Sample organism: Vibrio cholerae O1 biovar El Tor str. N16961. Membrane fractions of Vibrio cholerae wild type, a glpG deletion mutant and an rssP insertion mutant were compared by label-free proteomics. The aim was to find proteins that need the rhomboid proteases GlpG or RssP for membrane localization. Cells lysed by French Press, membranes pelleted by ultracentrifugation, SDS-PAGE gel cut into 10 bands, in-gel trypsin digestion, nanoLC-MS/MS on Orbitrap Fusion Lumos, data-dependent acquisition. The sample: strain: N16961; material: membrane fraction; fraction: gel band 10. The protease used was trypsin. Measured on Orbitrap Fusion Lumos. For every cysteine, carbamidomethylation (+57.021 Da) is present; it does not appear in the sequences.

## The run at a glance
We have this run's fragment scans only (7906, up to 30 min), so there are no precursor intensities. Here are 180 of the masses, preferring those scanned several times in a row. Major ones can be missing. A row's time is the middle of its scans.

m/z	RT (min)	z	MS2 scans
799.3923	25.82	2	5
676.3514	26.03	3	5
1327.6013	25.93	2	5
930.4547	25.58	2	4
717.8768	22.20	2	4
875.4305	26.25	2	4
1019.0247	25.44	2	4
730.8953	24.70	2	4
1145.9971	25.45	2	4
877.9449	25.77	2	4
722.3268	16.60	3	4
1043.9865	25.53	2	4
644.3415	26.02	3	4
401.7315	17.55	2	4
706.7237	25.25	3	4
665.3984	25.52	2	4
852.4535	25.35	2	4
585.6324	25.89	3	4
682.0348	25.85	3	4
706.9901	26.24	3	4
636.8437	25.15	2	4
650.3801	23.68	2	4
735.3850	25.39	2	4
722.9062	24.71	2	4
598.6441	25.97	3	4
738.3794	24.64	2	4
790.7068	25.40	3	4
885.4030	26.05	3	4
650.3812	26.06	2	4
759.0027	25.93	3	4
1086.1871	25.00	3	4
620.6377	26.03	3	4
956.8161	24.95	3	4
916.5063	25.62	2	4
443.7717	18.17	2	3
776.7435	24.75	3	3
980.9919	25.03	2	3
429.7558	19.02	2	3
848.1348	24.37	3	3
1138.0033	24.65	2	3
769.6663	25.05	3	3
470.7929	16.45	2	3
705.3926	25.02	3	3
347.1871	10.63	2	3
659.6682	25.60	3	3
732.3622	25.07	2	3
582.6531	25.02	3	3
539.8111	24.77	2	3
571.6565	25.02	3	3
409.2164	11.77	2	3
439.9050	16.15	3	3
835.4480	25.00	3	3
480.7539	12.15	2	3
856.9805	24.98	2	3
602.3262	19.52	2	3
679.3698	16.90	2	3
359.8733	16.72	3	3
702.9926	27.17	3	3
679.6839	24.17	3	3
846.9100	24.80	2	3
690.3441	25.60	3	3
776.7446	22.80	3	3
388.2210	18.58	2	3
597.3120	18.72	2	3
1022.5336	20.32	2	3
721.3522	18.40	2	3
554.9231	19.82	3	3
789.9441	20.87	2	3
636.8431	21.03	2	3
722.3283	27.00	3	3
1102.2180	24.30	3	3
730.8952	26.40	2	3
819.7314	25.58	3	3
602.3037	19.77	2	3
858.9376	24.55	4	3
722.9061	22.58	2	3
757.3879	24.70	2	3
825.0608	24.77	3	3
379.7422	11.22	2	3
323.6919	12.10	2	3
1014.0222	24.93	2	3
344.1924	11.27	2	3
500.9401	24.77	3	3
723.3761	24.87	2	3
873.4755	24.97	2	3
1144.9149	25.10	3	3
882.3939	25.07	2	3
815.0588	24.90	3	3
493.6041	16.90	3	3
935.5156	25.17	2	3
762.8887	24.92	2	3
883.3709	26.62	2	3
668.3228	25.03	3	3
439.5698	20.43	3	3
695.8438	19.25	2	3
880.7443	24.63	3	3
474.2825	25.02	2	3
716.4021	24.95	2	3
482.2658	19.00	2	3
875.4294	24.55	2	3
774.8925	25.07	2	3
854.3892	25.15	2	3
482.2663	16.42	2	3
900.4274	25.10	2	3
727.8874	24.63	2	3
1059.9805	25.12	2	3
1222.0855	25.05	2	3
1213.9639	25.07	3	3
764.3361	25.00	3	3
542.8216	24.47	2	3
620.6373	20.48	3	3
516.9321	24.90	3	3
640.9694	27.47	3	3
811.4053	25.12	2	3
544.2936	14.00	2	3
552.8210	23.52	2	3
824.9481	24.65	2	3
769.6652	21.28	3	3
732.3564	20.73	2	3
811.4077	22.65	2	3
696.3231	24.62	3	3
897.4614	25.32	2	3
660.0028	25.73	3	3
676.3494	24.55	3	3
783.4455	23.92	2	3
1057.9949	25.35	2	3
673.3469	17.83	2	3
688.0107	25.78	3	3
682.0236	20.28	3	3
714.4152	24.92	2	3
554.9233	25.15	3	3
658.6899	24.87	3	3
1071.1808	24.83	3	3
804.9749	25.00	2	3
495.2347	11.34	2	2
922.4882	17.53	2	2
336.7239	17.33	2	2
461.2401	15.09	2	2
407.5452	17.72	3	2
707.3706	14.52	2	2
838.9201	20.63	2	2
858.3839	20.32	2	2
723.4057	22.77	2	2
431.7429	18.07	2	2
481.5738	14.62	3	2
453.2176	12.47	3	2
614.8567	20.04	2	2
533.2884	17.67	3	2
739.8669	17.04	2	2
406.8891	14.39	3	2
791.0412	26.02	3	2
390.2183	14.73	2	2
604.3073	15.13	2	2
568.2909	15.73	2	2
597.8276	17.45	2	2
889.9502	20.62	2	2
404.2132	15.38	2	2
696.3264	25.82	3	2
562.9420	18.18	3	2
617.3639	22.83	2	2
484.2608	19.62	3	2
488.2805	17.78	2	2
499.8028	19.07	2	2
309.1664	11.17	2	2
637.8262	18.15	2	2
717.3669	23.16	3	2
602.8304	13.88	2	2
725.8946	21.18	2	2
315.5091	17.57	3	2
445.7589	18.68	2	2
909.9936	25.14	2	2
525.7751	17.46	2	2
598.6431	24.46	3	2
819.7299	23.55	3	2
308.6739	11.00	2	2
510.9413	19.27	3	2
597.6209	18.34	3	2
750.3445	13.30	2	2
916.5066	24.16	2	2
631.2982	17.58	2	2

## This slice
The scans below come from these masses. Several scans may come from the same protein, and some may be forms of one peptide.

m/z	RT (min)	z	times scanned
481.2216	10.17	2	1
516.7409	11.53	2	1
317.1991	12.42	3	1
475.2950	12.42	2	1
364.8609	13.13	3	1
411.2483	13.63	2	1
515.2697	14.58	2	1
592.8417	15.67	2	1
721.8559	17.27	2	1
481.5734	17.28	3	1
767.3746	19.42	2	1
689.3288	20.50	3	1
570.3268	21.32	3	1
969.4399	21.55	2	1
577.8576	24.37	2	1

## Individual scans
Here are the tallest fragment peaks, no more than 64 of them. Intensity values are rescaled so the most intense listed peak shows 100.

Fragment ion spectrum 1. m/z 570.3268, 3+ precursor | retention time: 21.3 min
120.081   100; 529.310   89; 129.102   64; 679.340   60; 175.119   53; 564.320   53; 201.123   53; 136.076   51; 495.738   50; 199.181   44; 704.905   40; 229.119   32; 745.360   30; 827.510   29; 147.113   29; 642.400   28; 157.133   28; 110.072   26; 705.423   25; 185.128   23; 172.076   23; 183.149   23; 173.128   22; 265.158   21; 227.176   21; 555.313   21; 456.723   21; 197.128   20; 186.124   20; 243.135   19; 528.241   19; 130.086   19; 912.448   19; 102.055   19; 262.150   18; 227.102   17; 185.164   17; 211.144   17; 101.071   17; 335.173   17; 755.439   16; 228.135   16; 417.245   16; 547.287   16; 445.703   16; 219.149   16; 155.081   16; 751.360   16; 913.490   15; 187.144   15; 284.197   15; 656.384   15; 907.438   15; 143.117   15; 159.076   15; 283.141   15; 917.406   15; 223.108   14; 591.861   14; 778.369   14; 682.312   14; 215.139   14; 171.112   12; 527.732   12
Putative peptide: QATPELELGKLPLGSR
Probability correct: 99%
Fragment annotation:
y(1)	175.119
y(2)	262.150
y(5)	529.310
y(5) 2+	265.158
y(6)	642.400
y(8)	827.510
y(11) 2+	591.861
y(12) 2+	656.384
y(13) 2+	704.905
y(14) 2+	755.439
b(3)-H2O	283.141
b(7)-H2O	751.360
a(1)	101.071
parent-H2O 3+	564.320
immonium E	102.055

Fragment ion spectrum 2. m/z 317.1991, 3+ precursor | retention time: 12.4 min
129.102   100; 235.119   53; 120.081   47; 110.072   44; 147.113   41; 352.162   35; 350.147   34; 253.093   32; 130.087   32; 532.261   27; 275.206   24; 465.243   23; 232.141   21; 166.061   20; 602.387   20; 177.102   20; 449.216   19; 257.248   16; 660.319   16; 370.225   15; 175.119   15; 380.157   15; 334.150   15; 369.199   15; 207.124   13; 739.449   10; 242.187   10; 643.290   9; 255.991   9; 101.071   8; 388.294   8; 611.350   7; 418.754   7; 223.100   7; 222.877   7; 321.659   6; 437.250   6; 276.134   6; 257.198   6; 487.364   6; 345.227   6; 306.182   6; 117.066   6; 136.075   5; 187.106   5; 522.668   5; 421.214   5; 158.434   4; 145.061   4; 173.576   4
Putative peptide: LPHDVIKK
Probability correct: 99%
Fragment annotation:
y(1)	147.113
y(2)	275.206
y(3)	388.294
y(4)	487.364
y(5)	602.387
y(6)	739.449
y(6) 2+	370.225
y(7) 2+	418.754
y(1)-H2O	129.102
y(1)-NH3	130.087
y(2)-H2O	257.198
int. PHD	350.147
int. HDV	352.162
int. PHDV	449.216
int. HDVI	465.243
immonium H	110.072

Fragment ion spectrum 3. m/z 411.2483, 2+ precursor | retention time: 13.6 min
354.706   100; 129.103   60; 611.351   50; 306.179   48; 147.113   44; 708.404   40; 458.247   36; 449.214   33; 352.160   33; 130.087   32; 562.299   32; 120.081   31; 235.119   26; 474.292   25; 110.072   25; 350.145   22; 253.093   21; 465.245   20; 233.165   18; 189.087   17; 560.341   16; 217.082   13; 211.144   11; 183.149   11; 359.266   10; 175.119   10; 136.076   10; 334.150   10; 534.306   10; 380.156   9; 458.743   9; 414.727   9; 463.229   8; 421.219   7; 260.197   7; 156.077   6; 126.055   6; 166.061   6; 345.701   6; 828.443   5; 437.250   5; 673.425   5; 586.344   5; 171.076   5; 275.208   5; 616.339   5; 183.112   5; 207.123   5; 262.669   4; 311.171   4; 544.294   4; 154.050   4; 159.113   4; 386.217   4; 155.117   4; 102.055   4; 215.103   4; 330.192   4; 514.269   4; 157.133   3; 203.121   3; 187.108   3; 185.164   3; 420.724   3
Compared with scan 2, the neutral mass is about 128.09 Da lighter. Shared peaks include that scan's y(1). Shifted by that mass, divided by the ion's charge: that scan's y(3) to 260.197 (y(2) here), y(4) to 359.266 (y(3) here), y(5) to 474.292 (y(4) here), y(6) to 611.351 (y(5) here), y(6) 2+ to 306.179 (y(5) 2+ here).
Putative peptide: LPHDVIK
Probability correct: 99%
Fragment annotation:
y(1)	147.113
y(2)	260.197
y(3)	359.266
y(4)	474.292
y(5)	611.351
y(5) 2+	306.179
y(6)	708.404
y(6) 2+	354.706
b(2)	211.144
b(4)	463.229
b(5)	562.299
y(1)-H2O	129.103
y(1)-NH3	130.087
y(6)-H2O 2+	345.701
b(3)-H2O	330.192
a(2)	183.149
a(5)	534.306
int. DV-CO	187.108
int. PH-CO	207.123
int. DV	215.103
int. PH	235.119
int. HD	253.093
int. PHD	350.145
int. HDV	352.160
int. PHDV	449.214
int. HDVI	465.245
immonium H	110.072

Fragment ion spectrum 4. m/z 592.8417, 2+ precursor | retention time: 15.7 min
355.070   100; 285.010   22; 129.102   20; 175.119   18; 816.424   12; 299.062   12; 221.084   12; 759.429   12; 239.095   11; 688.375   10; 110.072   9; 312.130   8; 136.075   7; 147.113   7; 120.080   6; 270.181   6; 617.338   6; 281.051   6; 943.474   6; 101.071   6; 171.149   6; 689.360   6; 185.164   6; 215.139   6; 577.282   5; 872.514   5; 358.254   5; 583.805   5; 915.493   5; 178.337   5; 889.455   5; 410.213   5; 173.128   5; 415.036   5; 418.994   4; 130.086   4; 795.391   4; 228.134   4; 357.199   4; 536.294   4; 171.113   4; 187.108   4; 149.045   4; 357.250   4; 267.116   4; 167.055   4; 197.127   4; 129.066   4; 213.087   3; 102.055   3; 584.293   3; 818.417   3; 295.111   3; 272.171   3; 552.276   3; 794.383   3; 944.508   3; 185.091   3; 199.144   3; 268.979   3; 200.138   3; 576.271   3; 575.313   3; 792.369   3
Putative peptide: IGVVQAGTANVR
Probability correct: 90%
Fragment annotation:
y(1)	175.119
y(6)	617.338
y(7)	688.375
y(8)	816.424
y(9)	915.493
y(11) 2+	536.294
b(2)	171.113
b(3)	270.181
immonium Q	101.071

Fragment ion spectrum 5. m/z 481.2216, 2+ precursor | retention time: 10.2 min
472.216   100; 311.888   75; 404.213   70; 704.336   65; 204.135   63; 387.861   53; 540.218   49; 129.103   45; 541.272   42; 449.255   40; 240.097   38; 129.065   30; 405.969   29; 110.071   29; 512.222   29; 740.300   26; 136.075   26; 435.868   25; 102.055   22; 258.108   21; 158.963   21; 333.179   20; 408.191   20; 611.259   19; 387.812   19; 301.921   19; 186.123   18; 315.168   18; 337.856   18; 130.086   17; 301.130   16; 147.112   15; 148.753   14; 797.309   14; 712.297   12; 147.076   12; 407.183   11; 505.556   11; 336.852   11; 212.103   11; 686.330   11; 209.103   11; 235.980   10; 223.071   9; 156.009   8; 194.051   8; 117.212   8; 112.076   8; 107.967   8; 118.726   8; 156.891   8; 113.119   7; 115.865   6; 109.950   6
Putative peptide: EQYHAEGK
Probability correct: 99%
Fragment annotation:
y(1)	147.112
y(2)	204.135
y(3)	333.179
y(4)	404.213
y(5)	541.272
y(6)	704.336
b(2)	258.108
y(1)-H2O	129.103
y(1)-NH3	130.086
y(2)-H2O	186.123
y(3)-H2O	315.168
y(6)-H2O	686.330
y(7)-NH3 2+	408.191
b(2)-H2O	240.097
b(4)-H2O	540.218
b(5)-H2O	611.259
b(6)-H2O	740.300
b(7)-H2O	797.309
a(1)	102.055
parent-H2O 2+	472.216
int. HA	209.103
int. YH	301.130
immonium H	110.071
immonium Y	136.075

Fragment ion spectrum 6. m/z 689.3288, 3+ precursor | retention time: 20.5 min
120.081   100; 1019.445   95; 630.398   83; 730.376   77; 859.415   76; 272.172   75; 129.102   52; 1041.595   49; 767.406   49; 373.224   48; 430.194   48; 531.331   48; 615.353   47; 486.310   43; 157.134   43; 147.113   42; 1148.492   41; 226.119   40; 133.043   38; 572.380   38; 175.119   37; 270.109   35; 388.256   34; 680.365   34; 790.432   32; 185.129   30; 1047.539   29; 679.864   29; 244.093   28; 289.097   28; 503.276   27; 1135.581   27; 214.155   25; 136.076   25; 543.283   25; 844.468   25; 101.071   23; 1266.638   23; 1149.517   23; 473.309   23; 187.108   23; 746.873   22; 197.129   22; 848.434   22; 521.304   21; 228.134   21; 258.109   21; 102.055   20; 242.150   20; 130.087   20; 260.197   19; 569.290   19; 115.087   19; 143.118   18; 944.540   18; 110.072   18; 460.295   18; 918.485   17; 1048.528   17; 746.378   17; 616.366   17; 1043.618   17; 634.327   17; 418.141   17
Putative peptide: KAFLAVCQECEDELTPR
Probability correct: 99%
Fragment annotation:
y(1)	175.119
y(2)	272.172
y(3)	373.224
y(4)	486.310
y(5)	615.353
y(6)	730.376
y(7)	859.415
y(8)	1019.445
y(9)	1148.492
b(4)	460.295
b(5)	531.331
b(6)	630.398
b(7)	790.432
b(8)	918.485
b(9)	1047.539
int. LA-CO	157.134
int. LA	185.129
int. QE	258.109
int. CQ	289.097
int. CQE	418.141
immonium Q	101.071
immonium E	102.055
immonium F	120.081
immonium C(cam)	133.043

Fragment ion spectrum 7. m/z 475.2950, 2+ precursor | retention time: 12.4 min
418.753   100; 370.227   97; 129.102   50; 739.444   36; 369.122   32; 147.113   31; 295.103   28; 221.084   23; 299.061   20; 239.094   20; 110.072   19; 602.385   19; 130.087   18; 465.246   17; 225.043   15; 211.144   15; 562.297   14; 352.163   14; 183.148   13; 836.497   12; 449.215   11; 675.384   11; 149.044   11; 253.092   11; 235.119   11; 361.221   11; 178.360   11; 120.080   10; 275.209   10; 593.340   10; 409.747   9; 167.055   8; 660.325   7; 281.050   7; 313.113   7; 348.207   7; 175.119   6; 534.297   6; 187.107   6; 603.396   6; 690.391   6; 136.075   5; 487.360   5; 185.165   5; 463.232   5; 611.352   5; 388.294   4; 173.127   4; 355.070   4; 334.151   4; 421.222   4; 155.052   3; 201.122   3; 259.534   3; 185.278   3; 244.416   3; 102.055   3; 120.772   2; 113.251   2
The same neutral mass as scan 2, in a different charge state and at about the same time. Recurring here: scan 2's y(1), y(2), y(3), y(4), y(5), y(6), y(6) 2+ and y(7) 2+.
Putative peptide: LPHDVIKK
Probability correct: 99%
Fragment annotation:
y(1)	147.113
y(2)	275.209
y(3)	388.294
y(4)	487.360
y(5)	602.385
y(6)	739.444
y(6) 2+	370.227
y(7)	836.497
y(7) 2+	418.753
b(2)	211.144
b(3)	348.207
b(4)	463.232
b(5)	562.297
b(6)	675.384
y(1)-H2O	129.102
y(1)-NH3	130.087
y(6)-H2O 2+	361.221
y(7)-H2O 2+	409.747
a(2)	183.148
int. PH	235.119
int. HD	253.092
int. HDV	352.163
int. PHDV	449.215
int. HDVI	465.246
int. PHDVIK	690.391
immonium H	110.072

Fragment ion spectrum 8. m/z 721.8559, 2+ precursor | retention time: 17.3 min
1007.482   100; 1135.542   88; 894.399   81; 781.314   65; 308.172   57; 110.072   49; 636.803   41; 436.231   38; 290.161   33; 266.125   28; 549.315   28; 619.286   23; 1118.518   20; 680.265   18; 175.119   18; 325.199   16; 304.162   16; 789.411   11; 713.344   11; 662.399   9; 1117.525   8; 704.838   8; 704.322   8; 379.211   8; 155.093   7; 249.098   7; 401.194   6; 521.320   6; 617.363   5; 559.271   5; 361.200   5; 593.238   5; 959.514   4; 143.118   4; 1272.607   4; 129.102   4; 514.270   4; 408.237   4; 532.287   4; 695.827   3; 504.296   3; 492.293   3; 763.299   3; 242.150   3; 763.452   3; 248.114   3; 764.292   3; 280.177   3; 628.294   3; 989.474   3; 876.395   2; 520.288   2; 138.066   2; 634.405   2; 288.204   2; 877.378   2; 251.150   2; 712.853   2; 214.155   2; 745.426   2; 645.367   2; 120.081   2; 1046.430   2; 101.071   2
Putative peptide: GLHQLITSCEER
Probability correct: 99%
Fragment annotation:
y(1)	175.119
y(2)	304.162
y(4)	593.238
y(5)	680.265
y(6)	781.314
y(7)	894.399
y(8)	1007.482
y(9)	1135.542
y(10)	1272.607
y(10) 2+	636.803
b(3)	308.172
b(4)	436.231
b(5)	549.315
b(6)	662.399
b(7)	763.452
y(6)-H2O	763.299
y(6)-NH3	764.292
y(7)-H2O	876.395
y(7)-NH3	877.378
y(8)-H2O	989.474
y(9)-H2O	1117.525
y(9)-NH3	1118.518
y(9)-H2O 2+	559.271
y(10)-NH3 2+	628.294
b(3)-H2O	290.161
b(5)-NH3	532.287
b(6)-NH3	645.367
a(2)	143.118
a(3)	280.177
a(4)	408.237
a(5)	521.320
a(6)	634.405
parent-H2O 2+	712.853
parent-NH3 2+	713.344
int. QL-CO	214.155
int. QL	242.150
int. LH	251.150
int. HQ	266.125
int. LHQ	379.211
int. LHQL	492.293
immonium Q	101.071
immonium H	110.072
Likely also present: VHAHDENNECGIGDTVEIR [z=3] - y(2) 288.204, y(5) 617.363, y(7) 789.411, y(9) 959.514, b(9) 1046.430

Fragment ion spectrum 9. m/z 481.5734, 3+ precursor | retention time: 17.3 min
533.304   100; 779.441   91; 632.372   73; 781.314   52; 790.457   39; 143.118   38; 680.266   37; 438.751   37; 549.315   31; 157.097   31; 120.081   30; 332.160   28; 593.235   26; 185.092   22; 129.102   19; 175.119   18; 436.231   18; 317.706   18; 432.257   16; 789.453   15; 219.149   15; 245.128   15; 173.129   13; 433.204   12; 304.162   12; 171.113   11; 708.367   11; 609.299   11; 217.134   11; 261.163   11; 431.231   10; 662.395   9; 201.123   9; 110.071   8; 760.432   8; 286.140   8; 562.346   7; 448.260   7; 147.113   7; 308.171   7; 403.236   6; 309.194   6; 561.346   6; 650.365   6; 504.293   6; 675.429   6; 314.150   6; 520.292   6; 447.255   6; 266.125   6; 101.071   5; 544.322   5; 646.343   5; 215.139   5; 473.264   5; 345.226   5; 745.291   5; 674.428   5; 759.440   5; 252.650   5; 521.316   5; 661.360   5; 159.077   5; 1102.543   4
Same neutral mass as scan 8, at another charge and at about the same time. Recurring here: that scan's b(4), b(5), b(6), y(1), y(2), y(4), y(5) and y(6).
Putative peptide: GLHQLITSCEER
Probability correct: 99%
Fragment annotation:
y(1)	175.119
y(2)	304.162
y(3)	433.204
y(4)	593.235
y(5)	680.266
y(6)	781.314
b(2)	171.113
b(3)	308.171
b(4)	436.231
b(5)	549.315
b(6)	662.395
a(2)	143.118
a(5)	521.316
immonium Q	101.071
immonium H	110.071
Likely also present: SPFVTSGIR [z=2] - b(2) 185.092, b(3) 332.160, y(3) 345.226, b(4) 431.231, y(4) 432.257, y(5) 533.304, y(6) 632.372, y(7) 779.441

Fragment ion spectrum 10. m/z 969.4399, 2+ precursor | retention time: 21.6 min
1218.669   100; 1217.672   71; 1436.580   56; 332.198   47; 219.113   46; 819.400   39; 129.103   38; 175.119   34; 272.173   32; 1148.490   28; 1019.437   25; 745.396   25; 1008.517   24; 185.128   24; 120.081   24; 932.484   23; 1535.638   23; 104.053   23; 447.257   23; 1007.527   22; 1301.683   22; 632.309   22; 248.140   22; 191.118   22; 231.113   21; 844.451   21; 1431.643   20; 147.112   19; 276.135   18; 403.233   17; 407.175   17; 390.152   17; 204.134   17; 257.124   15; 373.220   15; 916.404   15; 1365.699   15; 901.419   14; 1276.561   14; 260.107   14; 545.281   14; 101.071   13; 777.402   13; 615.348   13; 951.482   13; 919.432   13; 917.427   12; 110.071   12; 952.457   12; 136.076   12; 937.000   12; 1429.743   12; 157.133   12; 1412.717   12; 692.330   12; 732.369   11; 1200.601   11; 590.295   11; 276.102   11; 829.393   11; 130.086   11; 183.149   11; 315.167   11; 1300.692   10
Compared with scan 6, this peptide measures about 128.10 Da lighter. Recurring here: scan 6's y(1), y(2), y(3), y(5), y(8) and y(9). Shifted by that mass: that scan's b(4) to 332.198 (b(3) here), b(5) to 403.233 (b(4) here), b(9) to 919.432 (b(8) here).
Putative peptide: AFLAVCQECEDELTPR
Probability correct: 99%
Fragment annotation:
y(1)	175.119
y(2)	272.173
y(3)	373.220
y(5)	615.348
y(8)	1019.437
y(9)	1148.490
y(10)	1276.561
y(11)	1436.580
y(12)	1535.638
b(2)	219.113
b(3)	332.198
b(4)	403.233
b(8)	919.432
b(8)-H2O	901.419
a(2)	191.118
immonium Q	101.071
immonium F	120.081

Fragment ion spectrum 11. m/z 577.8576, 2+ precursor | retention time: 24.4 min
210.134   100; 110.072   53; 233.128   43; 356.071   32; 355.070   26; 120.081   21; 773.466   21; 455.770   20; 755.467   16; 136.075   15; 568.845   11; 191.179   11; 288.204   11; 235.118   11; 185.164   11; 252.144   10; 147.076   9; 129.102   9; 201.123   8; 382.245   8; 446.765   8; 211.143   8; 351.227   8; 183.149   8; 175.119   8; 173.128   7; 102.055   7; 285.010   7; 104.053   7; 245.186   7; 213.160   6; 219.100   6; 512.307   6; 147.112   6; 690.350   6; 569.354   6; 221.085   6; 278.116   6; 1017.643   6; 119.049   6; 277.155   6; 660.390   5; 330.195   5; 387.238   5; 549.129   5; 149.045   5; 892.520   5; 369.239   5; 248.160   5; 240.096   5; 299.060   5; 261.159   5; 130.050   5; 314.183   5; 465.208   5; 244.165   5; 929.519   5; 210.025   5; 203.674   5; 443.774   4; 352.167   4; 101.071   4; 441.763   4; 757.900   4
Putative peptide: HPLQALLHLL
Probability correct: 98%
Fragment annotation:
y(2)	245.186
y(3)	382.245
y(9)	1017.643
b(2)	235.118
b(6)	660.390
b(7)	773.466
b(7) 2+	387.238
b(8) 2+	455.770
b(9) 2+	512.307
b(3)-H2O	330.195
b(7)-H2O	755.467
b(8)-H2O	892.520
b(8)-H2O 2+	446.765
parent-H2O 2+	568.845
parent-NH3 2+	569.354
immonium Q	101.071
immonium H	110.072

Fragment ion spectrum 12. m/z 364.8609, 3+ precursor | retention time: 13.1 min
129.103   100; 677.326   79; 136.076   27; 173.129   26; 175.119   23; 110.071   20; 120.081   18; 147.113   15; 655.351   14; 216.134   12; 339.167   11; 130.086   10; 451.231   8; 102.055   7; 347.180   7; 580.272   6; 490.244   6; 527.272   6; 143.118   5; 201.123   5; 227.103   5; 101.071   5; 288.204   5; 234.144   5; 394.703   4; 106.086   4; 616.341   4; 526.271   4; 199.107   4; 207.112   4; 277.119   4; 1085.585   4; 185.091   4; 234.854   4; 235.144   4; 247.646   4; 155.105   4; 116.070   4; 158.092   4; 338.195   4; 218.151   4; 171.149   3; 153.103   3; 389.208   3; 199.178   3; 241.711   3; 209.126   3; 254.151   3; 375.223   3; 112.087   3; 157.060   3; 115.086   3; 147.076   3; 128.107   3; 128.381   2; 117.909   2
Putative peptide: ISSKPEFER
Probability correct: 99%
Fragment annotation:
y(1)	175.119
y(3)	451.231
y(4)	580.272
y(5)	677.326
y(5) 2+	339.167
y(8) 2+	490.244
b(2)	201.123
y(1)-NH3	158.092
y(6)-NH3 2+	394.703
a(2)	173.129
immonium E	102.055
immonium R-NH3	112.087
immonium F	120.081

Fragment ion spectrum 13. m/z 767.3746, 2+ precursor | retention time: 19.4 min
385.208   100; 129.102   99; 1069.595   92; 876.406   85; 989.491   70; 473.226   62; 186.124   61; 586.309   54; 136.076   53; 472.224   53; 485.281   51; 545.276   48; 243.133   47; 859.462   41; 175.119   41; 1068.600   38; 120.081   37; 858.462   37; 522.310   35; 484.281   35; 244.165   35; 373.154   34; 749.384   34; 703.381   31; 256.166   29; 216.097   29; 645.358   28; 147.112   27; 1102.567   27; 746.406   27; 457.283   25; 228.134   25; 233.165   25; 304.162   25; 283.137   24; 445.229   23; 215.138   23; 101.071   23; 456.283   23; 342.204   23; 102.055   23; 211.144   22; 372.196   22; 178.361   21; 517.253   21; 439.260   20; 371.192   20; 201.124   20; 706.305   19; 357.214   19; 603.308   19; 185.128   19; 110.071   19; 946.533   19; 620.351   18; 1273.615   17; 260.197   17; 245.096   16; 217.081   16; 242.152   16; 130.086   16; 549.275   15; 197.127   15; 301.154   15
Putative peptide: SESQIIGLETGDER
Probability correct: 90%
Fragment annotation:
y(1)	175.119
y(2)	304.162
y(6)	706.305
y(8)	876.406
y(9)	989.491
y(10)	1102.567
b(2)	217.081
immonium Q	101.071
immonium E	102.055

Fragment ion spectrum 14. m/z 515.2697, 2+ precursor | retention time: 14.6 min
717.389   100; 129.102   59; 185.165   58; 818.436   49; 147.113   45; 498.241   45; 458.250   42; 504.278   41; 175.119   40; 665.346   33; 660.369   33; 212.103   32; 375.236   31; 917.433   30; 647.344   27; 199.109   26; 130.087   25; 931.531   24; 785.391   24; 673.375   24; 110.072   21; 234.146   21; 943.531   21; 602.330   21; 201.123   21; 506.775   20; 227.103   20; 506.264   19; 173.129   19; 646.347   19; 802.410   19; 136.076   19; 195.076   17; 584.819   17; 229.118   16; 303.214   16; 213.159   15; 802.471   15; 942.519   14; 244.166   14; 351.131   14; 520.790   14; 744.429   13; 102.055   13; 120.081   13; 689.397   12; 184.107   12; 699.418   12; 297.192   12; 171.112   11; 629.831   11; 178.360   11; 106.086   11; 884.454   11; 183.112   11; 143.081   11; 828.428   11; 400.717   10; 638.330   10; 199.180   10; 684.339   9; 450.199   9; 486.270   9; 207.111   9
Putative peptide: NPTGGVESLR
Probability correct: 99%
Fragment annotation:
y(1)	175.119
y(3)	375.236
y(4)	504.278
y(6)	660.369
y(7)	717.389
y(8)	818.436
y(9) 2+	458.250
b(2)	212.103
y(4)-H2O	486.270
y(8)-H2O 2+	400.717
b(2)-NH3	195.076
a(2)	184.107
parent-H2O 2+	506.264
immonium E	102.055

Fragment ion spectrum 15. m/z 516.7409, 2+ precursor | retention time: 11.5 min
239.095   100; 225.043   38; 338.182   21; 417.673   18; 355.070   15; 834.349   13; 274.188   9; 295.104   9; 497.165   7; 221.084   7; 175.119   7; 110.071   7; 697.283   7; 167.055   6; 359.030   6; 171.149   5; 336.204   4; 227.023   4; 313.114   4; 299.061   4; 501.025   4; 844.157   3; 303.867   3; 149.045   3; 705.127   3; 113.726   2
Putative peptide: VVHEDDYR
Probability correct: 98%
Fragment annotation:
y(1)	175.119
y(2)	338.182
y(5)	697.283
y(6)	834.349
y(6) 2+	417.673
b(3)	336.204
a(2)	171.149
int. HEDD	497.165
immonium H	110.071

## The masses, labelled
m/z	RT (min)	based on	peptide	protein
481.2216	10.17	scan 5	EQYHAEGK	DUF4145 domain-containing protein (Q9KVK1)
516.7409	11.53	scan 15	VVHEDDYR	DUF4145 domain-containing protein (Q9KVK1)
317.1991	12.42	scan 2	LPHDVIKK	DUF4145 domain-containing protein (Q9KVK1)
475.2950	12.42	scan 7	LPHDVIKK	DUF4145 domain-containing protein (Q9KVK1)
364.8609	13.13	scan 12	ISSKPEFER	D-2-hydroxyglutarate dehydrogenase (Q9KSQ8)
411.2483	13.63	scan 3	LPHDVIK	DUF4145 domain-containing protein (Q9KVK1)
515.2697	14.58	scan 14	NPTGGVESLR	ppc
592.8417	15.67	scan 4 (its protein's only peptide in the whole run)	IGVVQAGTANVR	rlpA (rests on one peptide)
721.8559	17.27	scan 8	GLHQLITSCEER	DUF4145 domain-containing protein (Q9KVK1)
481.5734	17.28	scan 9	GLHQLITSCEER	DUF4145 domain-containing protein (Q9KVK1)
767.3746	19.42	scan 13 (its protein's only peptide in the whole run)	SESQIIGLETGDER	cqsA (rests on one peptide)
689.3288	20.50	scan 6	KAFLAVCQECEDELTPR	DUF4145 domain-containing protein (Q9KVK1)
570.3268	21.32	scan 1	QATPELELGKLPLGSR	ppc
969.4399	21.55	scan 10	AFLAVCQECEDELTPR	DUF4145 domain-containing protein (Q9KVK1)
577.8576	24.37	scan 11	HPLQALLHLL	D-2-hydroxyglutarate dehydrogenase (Q9KSQ8)

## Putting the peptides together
- Scans 1 and 14: 2 peptides of Phosphoenolpyruvate carboxylase (ppc, Q9KNT4). These scans cover residues 681-696 and 701-710 of its 876 residues.
- Scans 2, 3, 5, 6, 7, 8, 9, 10 and 15: 7 peptides of DUF4145 domain-containing protein (VC_0142, Q9KVK1). These scans cover residues 20-47, 58-65 and 70-86 of its 122 residues.
- Scans 11 and 12: 2 peptides of D-2-hydroxyglutarate dehydrogenase (VC_1198, Q9KSQ8). These scans cover residues 80-88 and 1012-1021 of its 1021 residues.